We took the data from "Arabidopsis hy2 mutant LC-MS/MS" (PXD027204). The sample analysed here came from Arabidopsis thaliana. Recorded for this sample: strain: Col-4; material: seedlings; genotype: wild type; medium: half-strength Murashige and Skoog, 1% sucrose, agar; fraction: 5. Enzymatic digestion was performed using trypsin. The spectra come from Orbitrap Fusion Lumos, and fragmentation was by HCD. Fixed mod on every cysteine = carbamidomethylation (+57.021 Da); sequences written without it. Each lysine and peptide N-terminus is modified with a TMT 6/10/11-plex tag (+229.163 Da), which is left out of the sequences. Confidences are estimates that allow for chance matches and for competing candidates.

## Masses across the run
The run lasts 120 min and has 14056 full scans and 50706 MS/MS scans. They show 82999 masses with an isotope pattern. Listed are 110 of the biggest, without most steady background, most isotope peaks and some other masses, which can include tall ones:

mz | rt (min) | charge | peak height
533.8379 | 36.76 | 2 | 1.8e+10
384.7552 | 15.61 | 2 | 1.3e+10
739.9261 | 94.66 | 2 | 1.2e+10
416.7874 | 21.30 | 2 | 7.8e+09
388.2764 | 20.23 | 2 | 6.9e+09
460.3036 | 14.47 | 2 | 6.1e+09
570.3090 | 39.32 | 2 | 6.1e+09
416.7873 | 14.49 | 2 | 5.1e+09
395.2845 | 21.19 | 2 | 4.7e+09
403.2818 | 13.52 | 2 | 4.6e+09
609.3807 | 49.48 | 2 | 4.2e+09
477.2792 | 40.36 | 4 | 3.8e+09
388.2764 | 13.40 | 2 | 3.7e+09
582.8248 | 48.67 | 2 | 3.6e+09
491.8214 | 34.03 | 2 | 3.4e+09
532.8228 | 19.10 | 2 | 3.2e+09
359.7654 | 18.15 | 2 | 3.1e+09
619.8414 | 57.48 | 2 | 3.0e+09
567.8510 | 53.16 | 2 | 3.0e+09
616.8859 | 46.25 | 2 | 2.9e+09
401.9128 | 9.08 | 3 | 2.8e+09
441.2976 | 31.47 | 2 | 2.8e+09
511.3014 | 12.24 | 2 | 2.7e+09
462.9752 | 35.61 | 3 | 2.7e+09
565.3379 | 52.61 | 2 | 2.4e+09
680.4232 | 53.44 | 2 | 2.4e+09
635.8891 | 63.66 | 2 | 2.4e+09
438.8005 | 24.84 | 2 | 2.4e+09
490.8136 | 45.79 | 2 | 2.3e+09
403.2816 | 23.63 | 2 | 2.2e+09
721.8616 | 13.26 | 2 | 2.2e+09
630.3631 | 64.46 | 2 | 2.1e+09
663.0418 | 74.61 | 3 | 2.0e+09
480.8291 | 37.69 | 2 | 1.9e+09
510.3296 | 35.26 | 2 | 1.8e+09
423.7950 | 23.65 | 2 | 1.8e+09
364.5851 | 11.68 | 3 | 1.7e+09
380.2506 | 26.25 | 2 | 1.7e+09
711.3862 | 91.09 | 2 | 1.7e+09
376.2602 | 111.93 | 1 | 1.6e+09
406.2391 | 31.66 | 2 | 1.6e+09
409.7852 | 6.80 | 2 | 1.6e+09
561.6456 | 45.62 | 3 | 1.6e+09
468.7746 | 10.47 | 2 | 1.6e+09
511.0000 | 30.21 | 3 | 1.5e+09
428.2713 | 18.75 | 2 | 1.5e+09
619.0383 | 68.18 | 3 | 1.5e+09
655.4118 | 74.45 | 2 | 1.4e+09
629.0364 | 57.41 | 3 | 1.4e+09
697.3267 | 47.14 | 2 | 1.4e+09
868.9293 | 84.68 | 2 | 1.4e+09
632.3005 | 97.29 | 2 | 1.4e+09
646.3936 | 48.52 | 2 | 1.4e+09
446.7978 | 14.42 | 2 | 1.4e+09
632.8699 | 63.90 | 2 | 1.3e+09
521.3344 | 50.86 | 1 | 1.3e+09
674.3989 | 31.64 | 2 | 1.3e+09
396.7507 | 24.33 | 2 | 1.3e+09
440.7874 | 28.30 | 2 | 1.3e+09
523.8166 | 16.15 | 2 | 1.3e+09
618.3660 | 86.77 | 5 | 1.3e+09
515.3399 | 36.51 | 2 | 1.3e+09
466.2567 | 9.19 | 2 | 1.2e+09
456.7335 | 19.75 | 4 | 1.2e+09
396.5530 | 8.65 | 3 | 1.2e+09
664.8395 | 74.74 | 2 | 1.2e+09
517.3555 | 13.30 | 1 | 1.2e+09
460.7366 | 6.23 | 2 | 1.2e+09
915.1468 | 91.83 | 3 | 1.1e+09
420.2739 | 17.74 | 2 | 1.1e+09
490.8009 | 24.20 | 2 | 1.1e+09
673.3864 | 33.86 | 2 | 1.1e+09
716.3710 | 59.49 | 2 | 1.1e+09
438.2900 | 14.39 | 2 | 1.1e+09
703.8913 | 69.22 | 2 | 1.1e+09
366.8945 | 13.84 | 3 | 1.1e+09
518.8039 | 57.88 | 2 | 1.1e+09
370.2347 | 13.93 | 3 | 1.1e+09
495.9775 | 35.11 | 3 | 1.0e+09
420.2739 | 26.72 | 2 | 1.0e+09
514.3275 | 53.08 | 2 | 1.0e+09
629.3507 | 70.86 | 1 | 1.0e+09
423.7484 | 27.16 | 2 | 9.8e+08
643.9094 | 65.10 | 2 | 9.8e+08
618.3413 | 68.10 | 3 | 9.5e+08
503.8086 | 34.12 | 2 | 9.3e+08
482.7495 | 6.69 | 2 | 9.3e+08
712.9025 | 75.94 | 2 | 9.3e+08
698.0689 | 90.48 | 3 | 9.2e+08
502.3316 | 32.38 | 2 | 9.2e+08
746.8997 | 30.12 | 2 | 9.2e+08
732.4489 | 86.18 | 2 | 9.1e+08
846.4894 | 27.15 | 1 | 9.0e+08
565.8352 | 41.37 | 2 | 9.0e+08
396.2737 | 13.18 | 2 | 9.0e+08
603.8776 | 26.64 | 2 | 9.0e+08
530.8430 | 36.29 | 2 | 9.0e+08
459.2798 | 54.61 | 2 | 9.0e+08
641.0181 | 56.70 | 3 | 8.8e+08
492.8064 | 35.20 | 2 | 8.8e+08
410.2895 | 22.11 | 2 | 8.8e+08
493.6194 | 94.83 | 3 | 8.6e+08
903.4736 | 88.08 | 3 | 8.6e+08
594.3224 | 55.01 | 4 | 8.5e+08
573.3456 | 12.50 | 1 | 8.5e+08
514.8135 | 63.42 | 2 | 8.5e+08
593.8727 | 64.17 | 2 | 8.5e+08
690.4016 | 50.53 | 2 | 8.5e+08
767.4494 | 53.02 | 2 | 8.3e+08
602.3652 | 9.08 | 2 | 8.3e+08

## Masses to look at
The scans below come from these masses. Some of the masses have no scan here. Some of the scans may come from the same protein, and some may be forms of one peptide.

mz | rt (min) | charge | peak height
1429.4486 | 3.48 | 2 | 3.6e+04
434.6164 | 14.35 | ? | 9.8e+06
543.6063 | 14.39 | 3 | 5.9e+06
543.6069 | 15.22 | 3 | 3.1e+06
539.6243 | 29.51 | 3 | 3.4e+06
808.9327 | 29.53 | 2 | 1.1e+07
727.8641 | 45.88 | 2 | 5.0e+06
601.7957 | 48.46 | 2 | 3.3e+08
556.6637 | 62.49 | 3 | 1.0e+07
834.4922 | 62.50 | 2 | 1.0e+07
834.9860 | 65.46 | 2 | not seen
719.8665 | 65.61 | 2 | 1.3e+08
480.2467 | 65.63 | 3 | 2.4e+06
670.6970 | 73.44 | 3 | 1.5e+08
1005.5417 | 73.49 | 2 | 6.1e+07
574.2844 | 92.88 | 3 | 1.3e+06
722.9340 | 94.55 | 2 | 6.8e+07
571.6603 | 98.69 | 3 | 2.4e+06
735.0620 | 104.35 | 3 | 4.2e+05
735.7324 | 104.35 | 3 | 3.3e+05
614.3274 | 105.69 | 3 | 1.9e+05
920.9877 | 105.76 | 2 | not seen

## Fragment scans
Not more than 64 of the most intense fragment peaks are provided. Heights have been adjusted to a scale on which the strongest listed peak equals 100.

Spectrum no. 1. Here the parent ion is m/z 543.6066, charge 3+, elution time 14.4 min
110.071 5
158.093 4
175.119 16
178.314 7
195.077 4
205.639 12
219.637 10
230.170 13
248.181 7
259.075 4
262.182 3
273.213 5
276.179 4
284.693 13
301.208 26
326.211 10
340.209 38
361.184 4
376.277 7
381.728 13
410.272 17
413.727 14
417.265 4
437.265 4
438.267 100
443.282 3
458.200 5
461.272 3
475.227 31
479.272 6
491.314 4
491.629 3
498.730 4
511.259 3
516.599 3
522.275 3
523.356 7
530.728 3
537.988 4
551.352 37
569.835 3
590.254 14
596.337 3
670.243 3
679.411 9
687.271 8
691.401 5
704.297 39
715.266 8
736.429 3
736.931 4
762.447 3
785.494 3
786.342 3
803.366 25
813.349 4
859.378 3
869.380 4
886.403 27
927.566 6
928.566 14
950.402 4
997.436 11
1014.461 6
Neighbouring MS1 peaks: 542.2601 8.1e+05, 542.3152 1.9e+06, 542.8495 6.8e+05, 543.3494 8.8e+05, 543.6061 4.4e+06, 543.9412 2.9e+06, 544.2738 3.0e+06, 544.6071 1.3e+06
What it could be:
1. AHIQM[+15.9949]VNDNGER 0.99
Source protein: 12S seed storage protein CRB (CRB, P15456)
Fragment annotation: [(438.267, "b2"), (704.297, "y6"), (340.209, "b4++"), (551.352, "b3"), (475.227, "y4"), (886.403, "y8-CH4SO"), (301.208, "b1"), (803.366, "y7"), (410.272, "a2"), (175.119, "y1"), (413.727, "b5++"), (590.254, "y5"), (230.170, "tag ion"), (219.637, "b2++"), (679.411, "b4"), (687.271, "y6-NH3"), (523.356, "a3"), (1014.461, "y9-CH4SO"), (110.071, "immonium H"), (458.200, "y4-NH3"), (273.213, "a1"), (276.179, "b3++"), (950.402, "y8"), (158.093, "y1-NH3"), (361.184, "y3"), (522.275, "p-CH4SO+++"), (786.342, "y7-NH3"), (530.728, "y9-H2O++"), (762.447, "b5-CH4SO")]

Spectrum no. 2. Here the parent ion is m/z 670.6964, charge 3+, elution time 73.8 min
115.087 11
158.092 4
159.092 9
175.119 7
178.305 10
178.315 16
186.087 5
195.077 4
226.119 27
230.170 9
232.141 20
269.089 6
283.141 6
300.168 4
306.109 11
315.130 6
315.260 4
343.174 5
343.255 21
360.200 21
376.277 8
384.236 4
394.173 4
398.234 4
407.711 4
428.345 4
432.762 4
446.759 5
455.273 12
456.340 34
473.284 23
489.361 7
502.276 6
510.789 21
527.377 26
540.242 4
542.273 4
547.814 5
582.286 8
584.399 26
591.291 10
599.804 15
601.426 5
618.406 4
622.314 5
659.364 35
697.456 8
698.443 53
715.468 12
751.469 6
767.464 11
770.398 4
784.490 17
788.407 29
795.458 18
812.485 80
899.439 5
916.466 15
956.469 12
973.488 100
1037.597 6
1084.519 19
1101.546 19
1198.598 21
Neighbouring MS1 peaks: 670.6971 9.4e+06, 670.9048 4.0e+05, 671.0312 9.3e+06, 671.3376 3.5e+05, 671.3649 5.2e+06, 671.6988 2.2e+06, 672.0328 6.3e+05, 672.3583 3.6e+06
What it could be:
1. LIAGNNPQGQEWLQGR 0.99
Source protein: 12S seed storage protein CRB (CRB, P15456)
Fragment annotation: [(973.488, "y8"), (812.485, "b6"), (698.443, "b5"), (659.364, "y5"), (456.340, "b2"), (788.407, "y6"), (226.119, "int PQ"), (527.377, "b3"), (584.399, "b4"), (473.284, "y4"), (343.255, "b1"), (360.200, "y3"), (1198.598, "y10"), (232.141, "y2"), (1084.519, "y9-NH3"), (1101.546, "y9"), (795.458, "b6-NH3"), (784.490, "a6"), (599.804, "y10++"), (916.466, "y7"), (455.273, "y4-H2O"), (956.469, "y8-NH3"), (591.291, "y10-NH3++"), (159.092, "immonium W"), (230.170, "tag ion"), (175.119, "y1"), (283.141, "int PQG"), (1037.597, "b8"), (315.130, "int GQE"), (343.174, "y3-NH3"), (186.087, "int QG"), (899.439, "y7-NH3"), (158.092, "y1-NH3"), (315.260, "a1"), (428.345, "a2"), (770.398, "y6-H2O"), (540.242, "int PQGQE"), (542.273, "y9-H2O++")]

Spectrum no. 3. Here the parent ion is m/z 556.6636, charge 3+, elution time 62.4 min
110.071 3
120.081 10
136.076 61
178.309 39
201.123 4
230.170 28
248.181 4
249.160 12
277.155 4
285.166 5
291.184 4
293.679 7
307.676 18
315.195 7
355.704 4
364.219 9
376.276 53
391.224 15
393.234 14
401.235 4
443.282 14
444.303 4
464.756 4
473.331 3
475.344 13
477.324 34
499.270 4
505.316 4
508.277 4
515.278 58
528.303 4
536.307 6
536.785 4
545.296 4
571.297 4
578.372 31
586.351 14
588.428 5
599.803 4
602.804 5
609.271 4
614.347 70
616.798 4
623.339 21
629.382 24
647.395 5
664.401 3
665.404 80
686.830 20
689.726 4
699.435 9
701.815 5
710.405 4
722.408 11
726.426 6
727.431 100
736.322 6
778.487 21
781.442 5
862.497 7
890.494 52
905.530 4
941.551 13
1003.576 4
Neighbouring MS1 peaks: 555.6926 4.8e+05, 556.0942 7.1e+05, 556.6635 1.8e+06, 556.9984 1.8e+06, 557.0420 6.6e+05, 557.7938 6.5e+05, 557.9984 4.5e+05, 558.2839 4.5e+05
What it could be:
1. GNNVLYISTTK 0.99
Source protein: Sm-like protein LSM36B (LSM6B, O22823)
Fragment annotation: [(727.431, "b5"), (665.404, "y4"), (614.347, "b4"), (136.076, "immonium Y"), (515.278, "b3"), (376.276, "y1"), (890.494, "b6"), (477.324, "y2"), (578.372, "y3"), (230.170, "tag ion"), (778.487, "y5"), (586.351, "a4"), (941.551, "y6"), (249.160, "int LY-CO"), (699.435, "a5"), (862.497, "a6"), (647.395, "y4-H2O"), (401.235, "b2"), (201.123, "int IS"), (710.405, "b5-NH3"), (277.155, "int LY"), (1003.576, "b7")]

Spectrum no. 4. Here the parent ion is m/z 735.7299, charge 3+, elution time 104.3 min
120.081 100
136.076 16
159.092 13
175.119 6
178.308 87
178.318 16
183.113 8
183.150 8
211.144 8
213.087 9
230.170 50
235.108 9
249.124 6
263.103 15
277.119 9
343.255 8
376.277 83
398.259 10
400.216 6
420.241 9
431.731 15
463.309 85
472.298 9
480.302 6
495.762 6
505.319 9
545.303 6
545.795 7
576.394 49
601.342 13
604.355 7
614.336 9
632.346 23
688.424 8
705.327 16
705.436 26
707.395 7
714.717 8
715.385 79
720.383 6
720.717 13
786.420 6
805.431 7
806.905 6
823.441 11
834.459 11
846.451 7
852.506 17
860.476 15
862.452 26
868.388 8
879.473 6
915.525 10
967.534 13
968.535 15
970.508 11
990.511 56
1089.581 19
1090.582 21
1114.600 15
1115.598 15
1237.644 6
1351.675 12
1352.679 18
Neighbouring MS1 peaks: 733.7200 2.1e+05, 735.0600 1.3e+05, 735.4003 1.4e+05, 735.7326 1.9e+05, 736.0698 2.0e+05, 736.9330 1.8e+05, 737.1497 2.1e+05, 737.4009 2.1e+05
What it could be:
1. LEENFQVFDFELSK picked at isotope +2 0.99
Source protein: Putative NADPH dependent mannose 6-phosphate reductase (Q8LBG6)
Fragment annotation: [(120.081, "immonium F"), (463.309, "y2"), (376.277, "y1"), (715.385, "b4"), (990.511, "b6"), (230.170, "tag ion"), (576.394, "y3"), (705.436, "y4"), (862.452, "b5"), (1090.582, "b7 isotope"), (1089.581, "b7"), (1352.679, "b9 isotope"), (852.506, "y5"), (968.535, "y6 isotope"), (1115.598, "y7 isotope"), (1114.600, "y7"), (263.103, "int FD"), (967.534, "y6"), (601.342, "b3"), (1351.675, "b9"), (834.459, "a5"), (277.119, "int FE"), (472.298, "b2"), (235.108, "int FD-CO"), (343.255, "b1"), (249.124, "int FE-CO")]

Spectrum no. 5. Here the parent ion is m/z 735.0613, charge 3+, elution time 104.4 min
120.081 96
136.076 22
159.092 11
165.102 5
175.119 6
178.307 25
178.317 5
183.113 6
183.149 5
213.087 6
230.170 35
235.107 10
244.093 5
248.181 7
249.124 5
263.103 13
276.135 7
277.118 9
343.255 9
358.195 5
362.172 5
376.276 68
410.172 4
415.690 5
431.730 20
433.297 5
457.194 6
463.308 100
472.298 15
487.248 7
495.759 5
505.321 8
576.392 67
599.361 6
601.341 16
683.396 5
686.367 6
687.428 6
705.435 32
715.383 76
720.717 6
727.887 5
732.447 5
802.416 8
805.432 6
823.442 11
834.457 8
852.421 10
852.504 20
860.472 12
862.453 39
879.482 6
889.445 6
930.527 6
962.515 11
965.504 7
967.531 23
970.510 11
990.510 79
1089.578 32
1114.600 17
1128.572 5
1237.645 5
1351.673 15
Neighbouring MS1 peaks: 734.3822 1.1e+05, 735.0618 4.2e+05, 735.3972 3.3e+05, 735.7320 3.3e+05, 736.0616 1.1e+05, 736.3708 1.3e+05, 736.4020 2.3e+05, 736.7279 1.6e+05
What it could be:
1. LEENFQVFDFELSK 0.99
Source protein: Putative NADPH dependent mannose 6-phosphate reductase (Q8LBG6)
Fragment annotation: [(463.308, "y2"), (120.081, "immonium F"), (990.510, "b6"), (715.383, "b4"), (376.276, "y1"), (576.392, "y3"), (862.453, "b5"), (230.170, "tag ion"), (705.435, "y4"), (1089.578, "b7"), (967.531, "y6"), (852.504, "y5"), (1114.600, "y7"), (601.341, "b3"), (1351.673, "b9"), (472.298, "b2"), (263.103, "int FD"), (962.515, "a6"), (235.107, "int FD-CO"), (343.255, "b1"), (277.118, "int FE"), (834.457, "a5"), (276.135, "int FQ"), (687.428, "y4-H2O"), (362.172, "int VFD"), (244.093, "int EN"), (249.124, "int FE-CO"), (410.172, "int FDF")]

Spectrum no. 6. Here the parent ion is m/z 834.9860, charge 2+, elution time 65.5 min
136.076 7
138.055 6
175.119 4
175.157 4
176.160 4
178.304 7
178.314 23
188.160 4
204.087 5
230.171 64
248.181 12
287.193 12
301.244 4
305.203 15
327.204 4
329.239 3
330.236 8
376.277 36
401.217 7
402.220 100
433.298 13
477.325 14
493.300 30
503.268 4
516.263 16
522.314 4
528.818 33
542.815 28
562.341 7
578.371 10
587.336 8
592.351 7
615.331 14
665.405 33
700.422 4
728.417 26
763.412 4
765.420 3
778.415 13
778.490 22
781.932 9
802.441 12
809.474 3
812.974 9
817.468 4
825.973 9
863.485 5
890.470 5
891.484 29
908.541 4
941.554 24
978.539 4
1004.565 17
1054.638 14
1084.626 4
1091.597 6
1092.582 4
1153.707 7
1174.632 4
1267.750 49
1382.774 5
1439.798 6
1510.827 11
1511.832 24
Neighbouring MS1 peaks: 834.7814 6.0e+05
Compared with scan 3, this peptide measures about 0.99 Da heavier. Recurring here: that scan's y1, y2, y3, y4, y5 and y6. Shifted by that mass: scan 3's b2 to 402.220, b3 to 516.263, b4 to 615.331, b5 to 728.417, b6 to 891.484.
What it could be:
1. GN[+0.9840]NVLYISTTK 0.99
Source protein: Sm-like protein LSM36B (LSM6B, O22823)
Fragment annotation: [(402.220, "b2"), (230.171, "tag ion"), (1267.750, "y9"), (376.277, "y1"), (665.405, "y4"), (891.484, "b6"), (728.417, "b5"), (941.554, "y6"), (778.490, "y5"), (1004.565, "b7"), (516.263, "b3"), (615.331, "b4"), (1054.638, "y7"), (477.325, "y2"), (287.193, "b1"), (578.371, "y3"), (825.973, "p-H2O++"), (587.336, "a4"), (136.076, "immonium Y"), (1153.707, "y8"), (1091.597, "b8"), (1382.774, "y10"), (863.485, "a6"), (327.204, "int NVL"), (700.422, "a5"), (1174.632, "b9-H2O")]

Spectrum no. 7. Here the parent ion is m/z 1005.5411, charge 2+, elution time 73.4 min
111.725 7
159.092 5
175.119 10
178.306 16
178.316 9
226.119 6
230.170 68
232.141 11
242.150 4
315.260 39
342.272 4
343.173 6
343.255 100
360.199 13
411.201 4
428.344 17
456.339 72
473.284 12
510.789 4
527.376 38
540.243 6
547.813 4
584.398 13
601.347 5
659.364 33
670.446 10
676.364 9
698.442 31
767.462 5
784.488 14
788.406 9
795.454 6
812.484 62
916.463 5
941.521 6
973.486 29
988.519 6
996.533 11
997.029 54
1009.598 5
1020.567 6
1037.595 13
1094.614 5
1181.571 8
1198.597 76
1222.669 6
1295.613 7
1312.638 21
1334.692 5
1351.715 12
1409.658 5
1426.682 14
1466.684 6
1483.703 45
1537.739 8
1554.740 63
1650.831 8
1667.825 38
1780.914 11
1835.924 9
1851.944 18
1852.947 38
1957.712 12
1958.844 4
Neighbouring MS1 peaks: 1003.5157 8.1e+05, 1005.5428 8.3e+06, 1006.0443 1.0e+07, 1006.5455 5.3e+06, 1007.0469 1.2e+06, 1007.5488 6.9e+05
The same neutral mass as scan 2, at another charge and at about the same time. The peaks in common include that scan's y2, y3, y4, y5, y6, y7, y8 and y10.
What it could be:
1. LIAGNNPQGQEWLQGR 0.99
Source protein: 12S seed storage protein CRB (CRB, P15456)
Fragment annotation: [(343.255, "b1"), (1198.597, "y10"), (456.339, "b2"), (230.170, "tag ion"), (1554.740, "y14"), (812.484, "b6"), (997.029, "p-NH3++"), (1483.703, "y13"), (315.260, "a1"), (1667.825, "y15"), (527.376, "b3"), (659.364, "y5"), (698.442, "b5"), (973.486, "y8"), (1312.638, "y11"), (428.344, "a2"), (1426.682, "y12"), (784.488, "a6"), (1037.595, "b8"), (584.398, "b4"), (360.199, "y3"), (1351.715, "b11"), (473.284, "y4"), (232.141, "y2"), (996.533, "p-H2O++"), (175.119, "y1"), (670.446, "a5"), (788.406, "y6"), (1181.571, "y10-NH3"), (1295.613, "y11-NH3"), (1020.567, "b8-NH3"), (795.454, "b6-NH3"), (226.119, "int PQ"), (540.243, "int PQGQE"), (1222.669, "b10"), (1466.684, "y13-NH3"), (343.173, "y3-NH3"), (1094.614, "b9"), (1009.598, "a8"), (916.463, "y7"), (1334.692, "b11-NH3"), (159.092, "immonium W"), (1409.658, "y12-NH3"), (411.201, "int PQGQ"), (242.150, "int LQ")]

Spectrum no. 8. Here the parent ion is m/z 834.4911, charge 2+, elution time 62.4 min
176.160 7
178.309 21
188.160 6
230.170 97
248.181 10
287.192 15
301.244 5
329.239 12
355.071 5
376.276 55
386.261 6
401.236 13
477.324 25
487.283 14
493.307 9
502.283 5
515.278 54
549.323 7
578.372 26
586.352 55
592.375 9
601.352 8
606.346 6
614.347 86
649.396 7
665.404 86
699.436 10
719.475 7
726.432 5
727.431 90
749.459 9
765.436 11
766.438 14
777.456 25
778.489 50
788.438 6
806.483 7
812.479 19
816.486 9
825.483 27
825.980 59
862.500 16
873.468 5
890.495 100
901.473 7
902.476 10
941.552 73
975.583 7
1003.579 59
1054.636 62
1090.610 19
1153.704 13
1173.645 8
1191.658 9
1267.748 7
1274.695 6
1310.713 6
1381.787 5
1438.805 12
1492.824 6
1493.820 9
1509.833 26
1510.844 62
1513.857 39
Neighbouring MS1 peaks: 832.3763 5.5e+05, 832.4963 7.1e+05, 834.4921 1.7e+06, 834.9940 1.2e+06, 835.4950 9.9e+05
Same neutral mass as scan 3, in a different charge state and at about the same time. Recurring here: scan 3's b6, b7, y1, y2, y3, y4, y5 and y6.
What it could be:
1. GNNVLYISTTK 0.99
Source protein: Sm-like protein LSM36B (LSM6B, O22823)
Fragment annotation: [(890.495, "b6"), (230.170, "tag ion"), (727.431, "b5"), (665.404, "y4"), (614.347, "b4"), (941.552, "y6"), (1054.636, "y7"), (1003.579, "b7"), (825.980, "p-NH3++"), (376.276, "y1"), (586.352, "a4"), (515.278, "b3"), (778.489, "y5"), (825.483, "p-H2O++"), (578.372, "y3"), (477.324, "y2"), (1090.610, "b8"), (862.500, "a6"), (287.192, "b1"), (487.283, "a3"), (401.236, "b2"), (1153.704, "y8"), (699.436, "a5"), (1191.658, "b9"), (1173.645, "b9-H2O"), (1267.748, "y9"), (975.583, "a7"), (1274.695, "b10-H2O"), (873.468, "b6-NH3"), (1381.787, "y10")]
Another precursor seems to contribute: SQGVWNPYEK [z=2] - b3 502.283, b4 601.352, y4 765.436, b6 901.473

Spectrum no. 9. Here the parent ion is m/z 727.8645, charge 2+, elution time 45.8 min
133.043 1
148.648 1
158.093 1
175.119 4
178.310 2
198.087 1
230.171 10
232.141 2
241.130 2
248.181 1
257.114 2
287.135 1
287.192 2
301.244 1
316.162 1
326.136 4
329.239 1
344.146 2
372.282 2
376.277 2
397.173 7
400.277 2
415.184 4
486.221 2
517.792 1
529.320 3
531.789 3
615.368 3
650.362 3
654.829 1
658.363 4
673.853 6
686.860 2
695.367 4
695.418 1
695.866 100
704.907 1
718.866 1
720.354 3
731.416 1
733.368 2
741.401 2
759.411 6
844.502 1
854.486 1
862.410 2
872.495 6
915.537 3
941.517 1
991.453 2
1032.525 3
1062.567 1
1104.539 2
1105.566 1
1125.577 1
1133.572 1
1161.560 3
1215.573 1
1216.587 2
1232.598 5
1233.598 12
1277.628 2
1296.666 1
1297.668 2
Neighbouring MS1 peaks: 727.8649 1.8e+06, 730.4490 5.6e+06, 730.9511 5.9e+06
What it could be:
1. GLEETLCTM[+15.9949]R 0.90
Source protein: 12S seed storage protein CRB (CRB, P15456)
Fragment annotation: [(695.866, "p-CH4SO++"), (230.171, "tag ion"), (872.495, "b6"), (759.411, "b5"), (175.119, "y1"), (658.363, "b4"), (529.320, "b3"), (1032.525, "b7"), (991.453, "y8-CH4SO"), (400.277, "b2"), (733.368, "y6-CH4SO"), (862.410, "y7-CH4SO"), (287.192, "b1"), (372.282, "a2"), (741.401, "b5-H2O"), (1104.539, "y9-CH4SO"), (1133.572, "b8"), (158.093, "y1-NH3"), (844.502, "a6"), (731.416, "a5"), (718.866, "p-H2O++"), (133.043, "immonium C(cam)"), (854.486, "b6-H2O")]

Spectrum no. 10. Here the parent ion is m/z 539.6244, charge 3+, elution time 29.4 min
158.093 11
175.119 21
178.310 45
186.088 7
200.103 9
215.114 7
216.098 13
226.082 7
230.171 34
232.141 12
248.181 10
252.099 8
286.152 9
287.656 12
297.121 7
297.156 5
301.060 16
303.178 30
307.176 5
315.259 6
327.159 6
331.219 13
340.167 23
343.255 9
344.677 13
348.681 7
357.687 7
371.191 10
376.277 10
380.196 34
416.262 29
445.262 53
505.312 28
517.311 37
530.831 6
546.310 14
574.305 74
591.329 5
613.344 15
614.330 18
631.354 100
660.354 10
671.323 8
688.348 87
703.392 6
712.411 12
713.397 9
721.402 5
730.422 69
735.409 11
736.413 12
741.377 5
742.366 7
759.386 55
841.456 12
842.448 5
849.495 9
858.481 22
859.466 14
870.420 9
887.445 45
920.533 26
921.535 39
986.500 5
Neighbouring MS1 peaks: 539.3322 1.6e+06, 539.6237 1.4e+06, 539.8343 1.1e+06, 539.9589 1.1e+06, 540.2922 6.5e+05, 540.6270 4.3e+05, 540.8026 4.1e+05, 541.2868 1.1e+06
What it could be:
1. TNENAQVNTLAGR 0.99
Source protein: 12S seed storage protein CRB (CRB, P15456)
Fragment annotation: [(631.354, "y6"), (688.348, "b4"), (574.305, "b3"), (730.422, "y7"), (759.386, "b5"), (445.262, "b2"), (887.445, "b6"), (517.311, "y5"), (230.171, "tag ion"), (303.178, "y3"), (416.262, "y4"), (858.481, "y8"), (175.119, "y1"), (614.330, "y6-NH3"), (613.344, "y6-H2O"), (546.310, "a3"), (331.219, "b1"), (216.098, "int NT"), (841.456, "y8-NH3"), (232.141, "y2"), (712.411, "y7-H2O"), (158.093, "y1-NH3"), (660.354, "a4"), (870.420, "b6-NH3"), (200.103, "int AQ"), (286.152, "y3-NH3"), (713.397, "y7-NH3"), (671.323, "b4-NH3"), (186.088, "int NA"), (215.114, "y2-NH3"), (741.377, "b5-H2O"), (307.176, "y6-H2O++")]

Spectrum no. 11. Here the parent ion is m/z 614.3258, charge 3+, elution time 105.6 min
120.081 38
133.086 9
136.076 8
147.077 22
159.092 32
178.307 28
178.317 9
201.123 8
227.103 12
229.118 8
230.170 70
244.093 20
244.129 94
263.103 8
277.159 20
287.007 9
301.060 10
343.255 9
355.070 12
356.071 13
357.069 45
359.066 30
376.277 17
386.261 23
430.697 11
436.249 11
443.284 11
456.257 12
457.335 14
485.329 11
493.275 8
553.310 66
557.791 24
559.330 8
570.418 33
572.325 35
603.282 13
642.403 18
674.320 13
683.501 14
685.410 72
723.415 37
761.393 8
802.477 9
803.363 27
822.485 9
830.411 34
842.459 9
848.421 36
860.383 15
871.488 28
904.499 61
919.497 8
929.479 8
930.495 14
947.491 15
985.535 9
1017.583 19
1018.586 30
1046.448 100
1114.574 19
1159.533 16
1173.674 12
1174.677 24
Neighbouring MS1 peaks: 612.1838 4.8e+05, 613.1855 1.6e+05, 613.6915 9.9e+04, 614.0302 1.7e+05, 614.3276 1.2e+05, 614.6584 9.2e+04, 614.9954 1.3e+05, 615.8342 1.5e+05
What it could be:
1. NVELWNEVEAALPQ 0.99
Source protein: Small ribosomal subunit protein mS86 (rPPR1) (PPR336, Q8LE47)
Fragment annotation: [(244.129, "y2"), (685.410, "b4"), (230.170, "tag ion"), (572.325, "b3"), (159.092, "immonium W"), (871.488, "b5"), (147.077, "y1"), (1114.574, "b7"), (227.103, "y2-NH3"), (443.284, "b2"), (985.535, "b6")]

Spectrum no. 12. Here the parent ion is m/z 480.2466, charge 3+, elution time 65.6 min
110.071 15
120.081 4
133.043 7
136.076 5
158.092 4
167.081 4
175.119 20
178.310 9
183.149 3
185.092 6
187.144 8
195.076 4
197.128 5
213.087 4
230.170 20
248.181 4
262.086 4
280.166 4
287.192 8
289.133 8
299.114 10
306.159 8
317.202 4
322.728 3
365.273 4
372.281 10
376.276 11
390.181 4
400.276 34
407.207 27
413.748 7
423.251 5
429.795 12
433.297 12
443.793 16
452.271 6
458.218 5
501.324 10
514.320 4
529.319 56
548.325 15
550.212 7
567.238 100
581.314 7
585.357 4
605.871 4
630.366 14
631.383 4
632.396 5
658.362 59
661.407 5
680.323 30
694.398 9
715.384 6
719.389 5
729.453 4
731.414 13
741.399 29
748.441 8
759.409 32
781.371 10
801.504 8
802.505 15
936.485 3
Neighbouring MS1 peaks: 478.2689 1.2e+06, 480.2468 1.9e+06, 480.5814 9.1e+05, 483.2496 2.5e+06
Against scan 9, the neutral mass is about 16.00 Da lighter. Shared peaks include scan 9's b1, b2, b3, b4, b5 and y1.
What it could be:
1. GLEETLCTMR 0.99
Source protein: 12S seed storage protein CRB (CRB, P15456)
Fragment annotation: [(567.238, "y4"), (658.362, "b4"), (529.319, "b3"), (400.276, "b2"), (759.409, "b5"), (680.323, "y5"), (741.399, "b5-H2O"), (407.207, "y3"), (175.119, "y1"), (230.170, "tag ion"), (630.366, "a4"), (731.414, "a5"), (372.281, "a2"), (501.324, "a3"), (781.371, "y6"), (306.159, "y2"), (287.192, "b1"), (289.133, "y2-NH3"), (133.043, "immonium C(cam)"), (550.212, "y4-NH3"), (158.092, "y1-NH3"), (262.086, "int CT"), (390.181, "y3-NH3")]

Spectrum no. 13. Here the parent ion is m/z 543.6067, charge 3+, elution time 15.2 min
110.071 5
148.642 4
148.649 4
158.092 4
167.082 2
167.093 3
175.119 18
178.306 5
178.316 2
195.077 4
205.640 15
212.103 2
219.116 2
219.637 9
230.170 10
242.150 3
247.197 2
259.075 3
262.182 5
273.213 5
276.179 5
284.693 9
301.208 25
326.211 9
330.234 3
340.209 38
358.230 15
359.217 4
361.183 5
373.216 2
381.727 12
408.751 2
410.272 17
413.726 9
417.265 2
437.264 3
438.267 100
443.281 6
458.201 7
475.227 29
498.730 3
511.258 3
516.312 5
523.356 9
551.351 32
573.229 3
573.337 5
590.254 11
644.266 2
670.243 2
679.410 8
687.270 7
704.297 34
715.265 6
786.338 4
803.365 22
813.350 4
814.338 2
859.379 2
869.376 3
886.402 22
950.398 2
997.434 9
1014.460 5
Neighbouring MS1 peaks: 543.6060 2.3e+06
Same precursor as scan 1. Shared peaks include that scan's b5++, y1, y3, y4, y5, y6, y7 and y8.
What it could be:
1. AHIQM[+15.9949]VNDNGER 0.99
Source protein: 12S seed storage protein CRB (CRB, P15456)
Fragment annotation: [(438.267, "b2"), (340.209, "b4++"), (704.297, "y6"), (551.351, "b3"), (475.227, "y4"), (301.208, "b1"), (803.365, "y7"), (886.402, "y8-CH4SO"), (175.119, "y1"), (410.272, "a2"), (590.254, "y5"), (230.170, "tag ion"), (413.726, "b5++"), (523.356, "a3"), (219.637, "b2++"), (679.410, "b4"), (687.270, "y6-NH3"), (458.201, "y4-NH3"), (1014.460, "y9-CH4SO"), (361.183, "y3"), (273.213, "a1"), (276.179, "b3++"), (110.071, "immonium H"), (786.338, "y7-NH3"), (158.092, "y1-NH3"), (242.150, "int IQ"), (573.229, "y5-NH3"), (950.398, "y8")]

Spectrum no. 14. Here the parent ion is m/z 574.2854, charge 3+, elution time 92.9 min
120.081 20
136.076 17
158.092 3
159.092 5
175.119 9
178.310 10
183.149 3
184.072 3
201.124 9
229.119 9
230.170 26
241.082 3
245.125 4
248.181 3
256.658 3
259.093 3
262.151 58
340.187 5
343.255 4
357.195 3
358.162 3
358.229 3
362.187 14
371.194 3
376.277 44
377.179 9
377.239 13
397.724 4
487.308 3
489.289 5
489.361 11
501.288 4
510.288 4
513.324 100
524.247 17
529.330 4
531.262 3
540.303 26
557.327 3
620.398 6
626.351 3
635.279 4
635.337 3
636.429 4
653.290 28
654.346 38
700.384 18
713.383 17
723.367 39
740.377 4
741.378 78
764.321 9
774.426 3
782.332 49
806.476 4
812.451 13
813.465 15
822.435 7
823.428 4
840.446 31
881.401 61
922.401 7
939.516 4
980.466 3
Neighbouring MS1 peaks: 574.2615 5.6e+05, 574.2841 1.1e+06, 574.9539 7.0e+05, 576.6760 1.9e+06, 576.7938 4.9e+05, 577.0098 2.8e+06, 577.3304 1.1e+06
What it could be:
1. FYNSVVEEFDSR 0.99
Source protein: Probable aspartyl protease At4g16563 (At4g16563, Q940R4)
Fragment annotation: [(741.378, "b4"), (881.401, "y7"), (262.151, "y2"), (782.332, "y6"), (723.367, "b4-H2O"), (654.346, "b3"), (840.446, "b5"), (653.290, "y5"), (230.170, "tag ion"), (540.303, "b2"), (120.081, "immonium F"), (524.247, "y4"), (713.383, "a4"), (136.076, "immonium Y"), (377.239, "b1"), (812.451, "a5"), (201.124, "int VE-CO"), (764.321, "y6-H2O"), (175.119, "y1"), (229.119, "int VE"), (377.179, "y3"), (822.435, "b5-H2O"), (635.279, "y5-H2O"), (939.516, "b6"), (245.125, "y2-NH3"), (626.351, "a3"), (259.093, "int EE"), (980.466, "y8"), (241.082, "int EE-H2O"), (158.092, "y1-NH3"), (358.162, "int VEE")]

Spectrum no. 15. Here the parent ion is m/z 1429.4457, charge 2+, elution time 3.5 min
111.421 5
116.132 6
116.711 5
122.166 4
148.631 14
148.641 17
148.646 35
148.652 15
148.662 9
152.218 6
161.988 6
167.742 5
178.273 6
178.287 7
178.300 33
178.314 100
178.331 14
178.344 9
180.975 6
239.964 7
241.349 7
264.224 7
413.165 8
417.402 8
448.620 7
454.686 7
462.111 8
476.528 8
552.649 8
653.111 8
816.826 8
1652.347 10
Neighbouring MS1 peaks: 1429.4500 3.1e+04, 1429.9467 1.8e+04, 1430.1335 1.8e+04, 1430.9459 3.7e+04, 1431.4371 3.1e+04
What it could be: unassigned

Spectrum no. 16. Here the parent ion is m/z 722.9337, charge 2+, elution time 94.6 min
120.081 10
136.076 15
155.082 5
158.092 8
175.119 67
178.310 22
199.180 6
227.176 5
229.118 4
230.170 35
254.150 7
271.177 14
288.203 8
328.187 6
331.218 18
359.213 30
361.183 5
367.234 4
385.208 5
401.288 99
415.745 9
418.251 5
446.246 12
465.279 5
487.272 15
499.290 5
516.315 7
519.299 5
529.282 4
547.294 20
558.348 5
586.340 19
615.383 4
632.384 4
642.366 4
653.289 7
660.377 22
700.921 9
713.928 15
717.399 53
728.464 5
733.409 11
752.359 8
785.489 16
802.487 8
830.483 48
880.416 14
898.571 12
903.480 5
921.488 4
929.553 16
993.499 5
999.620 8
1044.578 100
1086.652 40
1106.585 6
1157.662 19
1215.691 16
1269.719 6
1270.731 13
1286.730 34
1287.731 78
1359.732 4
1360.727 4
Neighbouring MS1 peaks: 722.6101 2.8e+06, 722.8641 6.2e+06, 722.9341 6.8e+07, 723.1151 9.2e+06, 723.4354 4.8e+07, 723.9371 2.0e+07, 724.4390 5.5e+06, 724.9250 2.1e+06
What it could be:
1. ESTLGLVDLLR 0.75
2. none of these 0.25
Fragment annotation: [(1044.578, "b8"), (401.288, "y3"), (175.119, "y1"), (717.399, "b5"), (830.483, "b6"), (1086.652, "y10"), (230.170, "tag ion"), (359.213, "b1"), (660.377, "b4"), (547.294, "b3"), (1157.662, "b9"), (331.218, "a1"), (785.489, "y7"), (929.553, "b7"), (713.928, "p-H2O++"), (271.177, "y2-NH3"), (898.571, "y8"), (446.246, "b2"), (999.620, "y9"), (158.092, "y1-NH3"), (288.203, "y2"), (802.487, "a6"), (516.315, "y4"), (199.180, "int LL-CO"), (328.187, "int LVD"), (499.290, "y4-NH3"), (418.251, "a2"), (519.299, "a3"), (728.464, "y6"), (227.176, "int LL"), (385.208, "int GLVD"), (615.383, "y5"), (632.384, "a4"), (229.118, "int DL"), (642.366, "b4-H2O"), (529.282, "b3-H2O")]

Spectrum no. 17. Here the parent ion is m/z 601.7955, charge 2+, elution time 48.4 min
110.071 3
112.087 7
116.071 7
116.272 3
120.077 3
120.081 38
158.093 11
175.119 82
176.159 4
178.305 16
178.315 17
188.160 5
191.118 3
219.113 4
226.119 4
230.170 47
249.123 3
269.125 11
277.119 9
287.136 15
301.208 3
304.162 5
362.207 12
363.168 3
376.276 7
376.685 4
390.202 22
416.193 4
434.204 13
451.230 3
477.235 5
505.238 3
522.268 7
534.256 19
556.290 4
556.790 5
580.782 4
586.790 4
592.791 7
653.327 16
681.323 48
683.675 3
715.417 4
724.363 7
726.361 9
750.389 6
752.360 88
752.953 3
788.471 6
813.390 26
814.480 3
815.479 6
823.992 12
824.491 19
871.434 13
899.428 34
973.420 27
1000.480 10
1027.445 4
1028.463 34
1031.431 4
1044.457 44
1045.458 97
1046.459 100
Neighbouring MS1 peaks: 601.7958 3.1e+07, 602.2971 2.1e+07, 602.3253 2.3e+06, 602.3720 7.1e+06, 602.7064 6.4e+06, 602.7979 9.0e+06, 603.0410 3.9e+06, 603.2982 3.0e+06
What it could be:
1. CSGFAFER 0.99
Source protein: 12S seed storage protein CRB (CRB, P15456)
Fragment annotation: [(752.360, "b5"), (175.119, "y1"), (681.323, "b4"), (230.170, "tag ion"), (120.081, "immonium F"), (1028.463, "b7"), (899.428, "b6"), (813.390, "y7"), (390.202, "b1"), (534.256, "b3"), (653.327, "a4"), (287.136, "y2-NH3"), (434.204, "y3-NH3"), (871.434, "a6"), (362.207, "a1"), (158.093, "y1-NH3"), (1000.480, "a7"), (277.119, "int FE"), (726.361, "y6"), (724.363, "a5"), (592.791, "p-H2O++"), (522.268, "y4"), (112.087, "immonium R-NH3"), (477.235, "b2"), (304.162, "y2"), (219.113, "int FA"), (451.230, "y3"), (505.238, "y4-NH3"), (191.118, "int FA-CO"), (249.123, "int FE-CO"), (363.168, "int SGFA")]

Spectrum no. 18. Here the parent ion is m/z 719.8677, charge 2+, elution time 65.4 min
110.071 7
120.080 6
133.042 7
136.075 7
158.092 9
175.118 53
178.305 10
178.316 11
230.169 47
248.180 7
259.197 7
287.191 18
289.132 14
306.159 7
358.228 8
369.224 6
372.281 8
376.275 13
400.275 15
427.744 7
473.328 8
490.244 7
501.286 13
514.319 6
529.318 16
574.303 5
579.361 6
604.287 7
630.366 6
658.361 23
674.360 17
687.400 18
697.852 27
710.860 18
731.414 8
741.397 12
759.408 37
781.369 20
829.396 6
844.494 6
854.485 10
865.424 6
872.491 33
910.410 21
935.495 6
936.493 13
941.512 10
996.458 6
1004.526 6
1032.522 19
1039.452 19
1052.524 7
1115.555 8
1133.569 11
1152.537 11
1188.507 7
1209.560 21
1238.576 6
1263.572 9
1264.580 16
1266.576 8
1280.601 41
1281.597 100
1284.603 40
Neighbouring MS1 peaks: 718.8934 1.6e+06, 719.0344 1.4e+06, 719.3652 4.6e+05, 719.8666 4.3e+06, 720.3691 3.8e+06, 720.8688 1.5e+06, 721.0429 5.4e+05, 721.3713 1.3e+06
Same neutral mass as scan 12, in a different charge state and at about the same time. Recurring here: that scan's b1, b2, b3, b4, b5, y1, y2 and y6.
What it could be:
1. GLEETLCTMR 0.99
Source protein: 12S seed storage protein CRB (CRB, P15456)
Fragment annotation: [(175.118, "y1"), (230.169, "tag ion"), (759.408, "b5"), (872.491, "b6"), (658.361, "b4"), (910.410, "y7"), (781.369, "y6"), (1039.452, "y8"), (1032.522, "b7"), (287.191, "b1"), (710.860, "p-H2O++"), (529.318, "b3"), (400.275, "b2"), (289.132, "y2-NH3"), (741.397, "b5-H2O"), (1133.569, "b8"), (1152.537, "y9"), (854.485, "b6-H2O"), (158.092, "y1-NH3"), (372.281, "a2"), (1115.555, "b8-H2O"), (731.414, "a5"), (133.042, "immonium C(cam)"), (259.197, "a1"), (306.159, "y2"), (1004.526, "a7"), (844.494, "a6"), (630.366, "a4")]

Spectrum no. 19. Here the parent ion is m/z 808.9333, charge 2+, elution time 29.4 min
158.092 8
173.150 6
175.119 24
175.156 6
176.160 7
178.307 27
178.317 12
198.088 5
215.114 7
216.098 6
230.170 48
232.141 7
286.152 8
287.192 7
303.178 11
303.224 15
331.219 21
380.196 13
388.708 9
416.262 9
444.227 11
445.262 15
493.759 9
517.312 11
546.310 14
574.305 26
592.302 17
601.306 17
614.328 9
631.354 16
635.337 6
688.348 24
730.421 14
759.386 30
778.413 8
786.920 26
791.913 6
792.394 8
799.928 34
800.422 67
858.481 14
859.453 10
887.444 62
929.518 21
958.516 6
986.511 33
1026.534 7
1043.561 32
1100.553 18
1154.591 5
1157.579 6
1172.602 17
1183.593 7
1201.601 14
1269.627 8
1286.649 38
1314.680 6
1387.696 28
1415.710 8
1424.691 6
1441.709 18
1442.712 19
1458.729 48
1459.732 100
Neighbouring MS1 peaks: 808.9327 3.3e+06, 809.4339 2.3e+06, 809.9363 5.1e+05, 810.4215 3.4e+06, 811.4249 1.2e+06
The same neutral mass as scan 10, at another charge and at about the same time. Shared peaks include scan 10's y1, y2, y3, y4, y5, y6, y7 and y8.
What it could be:
1. TNENAQVNTLAGR 0.99
Source protein: 12S seed storage protein CRB (CRB, P15456)
Fragment annotation: [(800.422, "p-NH3++"), (887.444, "b6"), (230.170, "tag ion"), (1286.649, "y12"), (799.928, "p-H2O++"), (986.511, "b7"), (1043.561, "y10"), (759.386, "b5"), (574.305, "b3"), (175.119, "y1"), (688.348, "b4"), (331.219, "b1"), (929.518, "y9"), (1100.553, "b8"), (1172.602, "y11"), (631.354, "y6"), (303.224, "a1"), (445.262, "b2"), (730.421, "y7"), (1201.601, "b9"), (546.310, "a3"), (858.481, "y8"), (303.178, "y3"), (517.312, "y5"), (859.453, "a6"), (614.328, "y6-NH3"), (416.262, "y4"), (286.152, "y3-NH3"), (158.092, "y1-NH3"), (1269.627, "y12-NH3"), (1183.593, "b9-H2O"), (215.114, "y2-NH3"), (1026.534, "y10-NH3"), (232.141, "y2"), (1314.680, "b10"), (216.098, "int NT"), (958.516, "a7"), (198.088, "int NT-H2O"), (1154.591, "y11-H2O")]

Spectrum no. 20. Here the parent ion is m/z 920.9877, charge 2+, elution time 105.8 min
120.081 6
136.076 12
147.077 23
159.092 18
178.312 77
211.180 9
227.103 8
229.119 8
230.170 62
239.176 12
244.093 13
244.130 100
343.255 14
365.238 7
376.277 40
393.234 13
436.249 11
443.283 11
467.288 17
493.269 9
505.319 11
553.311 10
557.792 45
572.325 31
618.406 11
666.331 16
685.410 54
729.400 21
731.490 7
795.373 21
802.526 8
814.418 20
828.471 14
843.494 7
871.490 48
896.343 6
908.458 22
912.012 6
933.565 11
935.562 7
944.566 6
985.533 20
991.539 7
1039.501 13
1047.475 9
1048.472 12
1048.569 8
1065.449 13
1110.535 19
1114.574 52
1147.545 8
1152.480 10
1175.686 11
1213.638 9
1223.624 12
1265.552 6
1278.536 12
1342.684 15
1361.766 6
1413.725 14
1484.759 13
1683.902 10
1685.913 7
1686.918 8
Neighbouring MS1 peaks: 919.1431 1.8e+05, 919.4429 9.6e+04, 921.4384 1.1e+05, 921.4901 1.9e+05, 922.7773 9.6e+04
Same neutral mass as scan 11, at another charge and at about the same time. Recurring here: that scan's b2, b3, b4, b5, b6, b7, y1 and y2.
What it could be:
1. NVELWNEVEAALPQ 0.99
Source protein: Small ribosomal subunit protein mS86 (rPPR1) (PPR336, Q8LE47)
Fragment annotation: [(244.130, "y2"), (230.170, "tag ion"), (685.410, "b4"), (1114.574, "b7"), (871.490, "b5"), (572.325, "b3"), (147.077, "y1"), (985.533, "b6"), (159.092, "immonium W"), (1342.684, "b9"), (1413.725, "b10"), (1484.759, "b11"), (443.283, "b2"), (1213.638, "b8"), (227.103, "y2-NH3"), (843.494, "a5")]

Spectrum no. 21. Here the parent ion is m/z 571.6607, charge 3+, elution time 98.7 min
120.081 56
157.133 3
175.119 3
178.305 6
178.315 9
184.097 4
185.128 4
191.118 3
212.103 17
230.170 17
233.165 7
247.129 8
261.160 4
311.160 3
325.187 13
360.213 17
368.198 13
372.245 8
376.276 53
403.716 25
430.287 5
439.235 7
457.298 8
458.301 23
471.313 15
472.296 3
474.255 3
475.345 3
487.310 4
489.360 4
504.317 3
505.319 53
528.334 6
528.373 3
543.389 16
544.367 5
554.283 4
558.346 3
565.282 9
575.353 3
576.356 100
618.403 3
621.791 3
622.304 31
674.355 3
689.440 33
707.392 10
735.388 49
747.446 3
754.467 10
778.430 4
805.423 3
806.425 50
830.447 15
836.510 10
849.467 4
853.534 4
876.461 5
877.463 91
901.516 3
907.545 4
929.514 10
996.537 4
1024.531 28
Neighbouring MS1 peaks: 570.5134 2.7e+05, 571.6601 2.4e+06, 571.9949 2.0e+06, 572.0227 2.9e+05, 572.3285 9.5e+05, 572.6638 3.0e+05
What it could be:
1. GYDGLAAFLAEK 0.99
Source protein: Calmodulin-binding transcription activator 5 (CAMTA5, O23463)
Fragment annotation: [(576.356, "y3"), (877.463, "b7"), (120.081, "immonium F"), (505.319, "y2"), (376.276, "y1"), (806.425, "b6"), (735.388, "b5"), (689.440, "y4"), (622.304, "b4"), (1024.531, "b8"), (230.170, "tag ion"), (707.392, "a5"), (836.510, "y5"), (565.282, "b3"), (233.165, "int FL-CO"), (996.537, "a8"), (487.310, "y2-H2O"), (849.467, "a7"), (261.160, "int FL"), (185.128, "int LA"), (778.430, "a6"), (907.545, "y6"), (157.133, "int LA-CO"), (558.346, "y3-H2O")]

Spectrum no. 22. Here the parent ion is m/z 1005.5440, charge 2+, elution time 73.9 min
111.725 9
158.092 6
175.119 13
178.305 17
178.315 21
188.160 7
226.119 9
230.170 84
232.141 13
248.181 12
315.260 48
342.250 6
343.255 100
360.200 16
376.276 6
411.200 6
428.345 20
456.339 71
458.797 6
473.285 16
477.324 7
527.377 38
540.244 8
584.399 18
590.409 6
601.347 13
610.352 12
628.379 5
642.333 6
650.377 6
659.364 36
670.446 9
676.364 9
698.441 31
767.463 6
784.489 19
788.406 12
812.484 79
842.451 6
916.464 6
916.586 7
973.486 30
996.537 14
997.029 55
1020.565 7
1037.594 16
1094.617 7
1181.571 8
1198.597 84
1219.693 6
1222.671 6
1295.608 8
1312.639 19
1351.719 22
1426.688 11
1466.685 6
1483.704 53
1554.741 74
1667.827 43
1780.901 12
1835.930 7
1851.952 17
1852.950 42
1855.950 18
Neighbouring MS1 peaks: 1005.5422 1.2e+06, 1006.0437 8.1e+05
The same precursor as scan 7. Shared peaks include that scan's y7, y8, y10, y11, y12, y13, y14 and y15.
What it could be:
1. LIAGNNPQGQEWLQGR 0.99
Source protein: 12S seed storage protein CRB (CRB, P15456)
Fragment annotation: [(343.255, "b1"), (1198.597, "y10"), (230.170, "tag ion"), (812.484, "b6"), (1554.741, "y14"), (456.339, "b2"), (997.029, "p-NH3++"), (1483.704, "y13"), (315.260, "a1"), (1667.827, "y15"), (527.377, "b3"), (659.364, "y5"), (698.441, "b5"), (973.486, "y8"), (1351.719, "b11"), (428.345, "a2"), (784.489, "a6"), (1312.639, "y11"), (584.399, "b4"), (1037.594, "b8"), (360.200, "y3"), (473.285, "y4"), (996.537, "p-H2O++"), (232.141, "y2"), (175.119, "y1"), (788.406, "y6"), (1426.688, "y12"), (670.446, "a5"), (226.119, "int PQ"), (1181.571, "y10-NH3"), (540.244, "int PQGQE"), (1295.608, "y11-NH3"), (1094.617, "b9"), (1020.565, "b8-NH3"), (642.333, "y5-NH3"), (1222.671, "b10"), (1466.685, "y13-NH3"), (158.092, "y1-NH3"), (916.464, "y7"), (411.200, "int PQGQ")]

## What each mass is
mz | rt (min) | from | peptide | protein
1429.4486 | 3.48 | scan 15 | unassigned | -
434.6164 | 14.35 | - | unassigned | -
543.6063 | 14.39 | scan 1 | AHIQM[+15.9949]VNDNGER | CRB
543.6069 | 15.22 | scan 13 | AHIQM[+15.9949]VNDNGER | CRB
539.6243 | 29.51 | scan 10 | TNENAQVNTLAGR | CRB
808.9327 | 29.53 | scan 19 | TNENAQVNTLAGR | CRB
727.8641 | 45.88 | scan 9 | GLEETLCTM[+15.9949]R | CRB
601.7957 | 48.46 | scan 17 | CSGFAFER | CRB
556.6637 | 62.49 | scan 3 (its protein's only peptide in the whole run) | GNNVLYISTTK | LSM6B (rests on one peptide)
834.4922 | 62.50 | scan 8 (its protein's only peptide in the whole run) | GNNVLYISTTK | LSM6B (rests on one peptide)
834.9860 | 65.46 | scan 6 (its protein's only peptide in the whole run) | GN[+0.9840]NVLYISTTK | LSM6B (rests on one peptide)
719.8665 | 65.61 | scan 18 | GLEETLCTMR | CRB
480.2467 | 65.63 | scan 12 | GLEETLCTMR | CRB
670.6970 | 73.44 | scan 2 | LIAGNNPQGQEWLQGR | CRB
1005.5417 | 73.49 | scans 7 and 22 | LIAGNNPQGQEWLQGR | CRB
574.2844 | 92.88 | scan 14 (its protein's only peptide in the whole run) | FYNSVVEEFDSR | At4g16563 (rests on one peptide)
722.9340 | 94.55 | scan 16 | ESTLGLVDLLR (uncertain) | -
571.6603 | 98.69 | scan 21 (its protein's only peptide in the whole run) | GYDGLAAFLAEK | CAMTA5 (rests on one peptide)
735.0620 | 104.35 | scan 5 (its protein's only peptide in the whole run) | LEENFQVFDFELSK | Putative NADPH dependent mannose 6-phosphate reductase (Q8LBG6) (rests on one peptide)
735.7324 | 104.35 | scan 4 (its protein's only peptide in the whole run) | LEENFQVFDFELSK picked at isotope +2 | Putative NADPH dependent mannose 6-phosphate reductase (Q8LBG6) (rests on one peptide)
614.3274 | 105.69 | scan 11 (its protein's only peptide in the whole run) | NVELWNEVEAALPQ | PPR336 (rests on one peptide)
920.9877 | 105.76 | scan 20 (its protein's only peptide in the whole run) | NVELWNEVEAALPQ | PPR336 (rests on one peptide)

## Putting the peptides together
- Scans 1, 2, 7, 9, 10, 12, 13, 17, 18, 19 and 22: 5 peptides of 12S seed storage protein CRB (CRB, P15456). These scans cover residues 63-70, 185-200, 270-279, 348-359 and 395-407 of its 455 residues.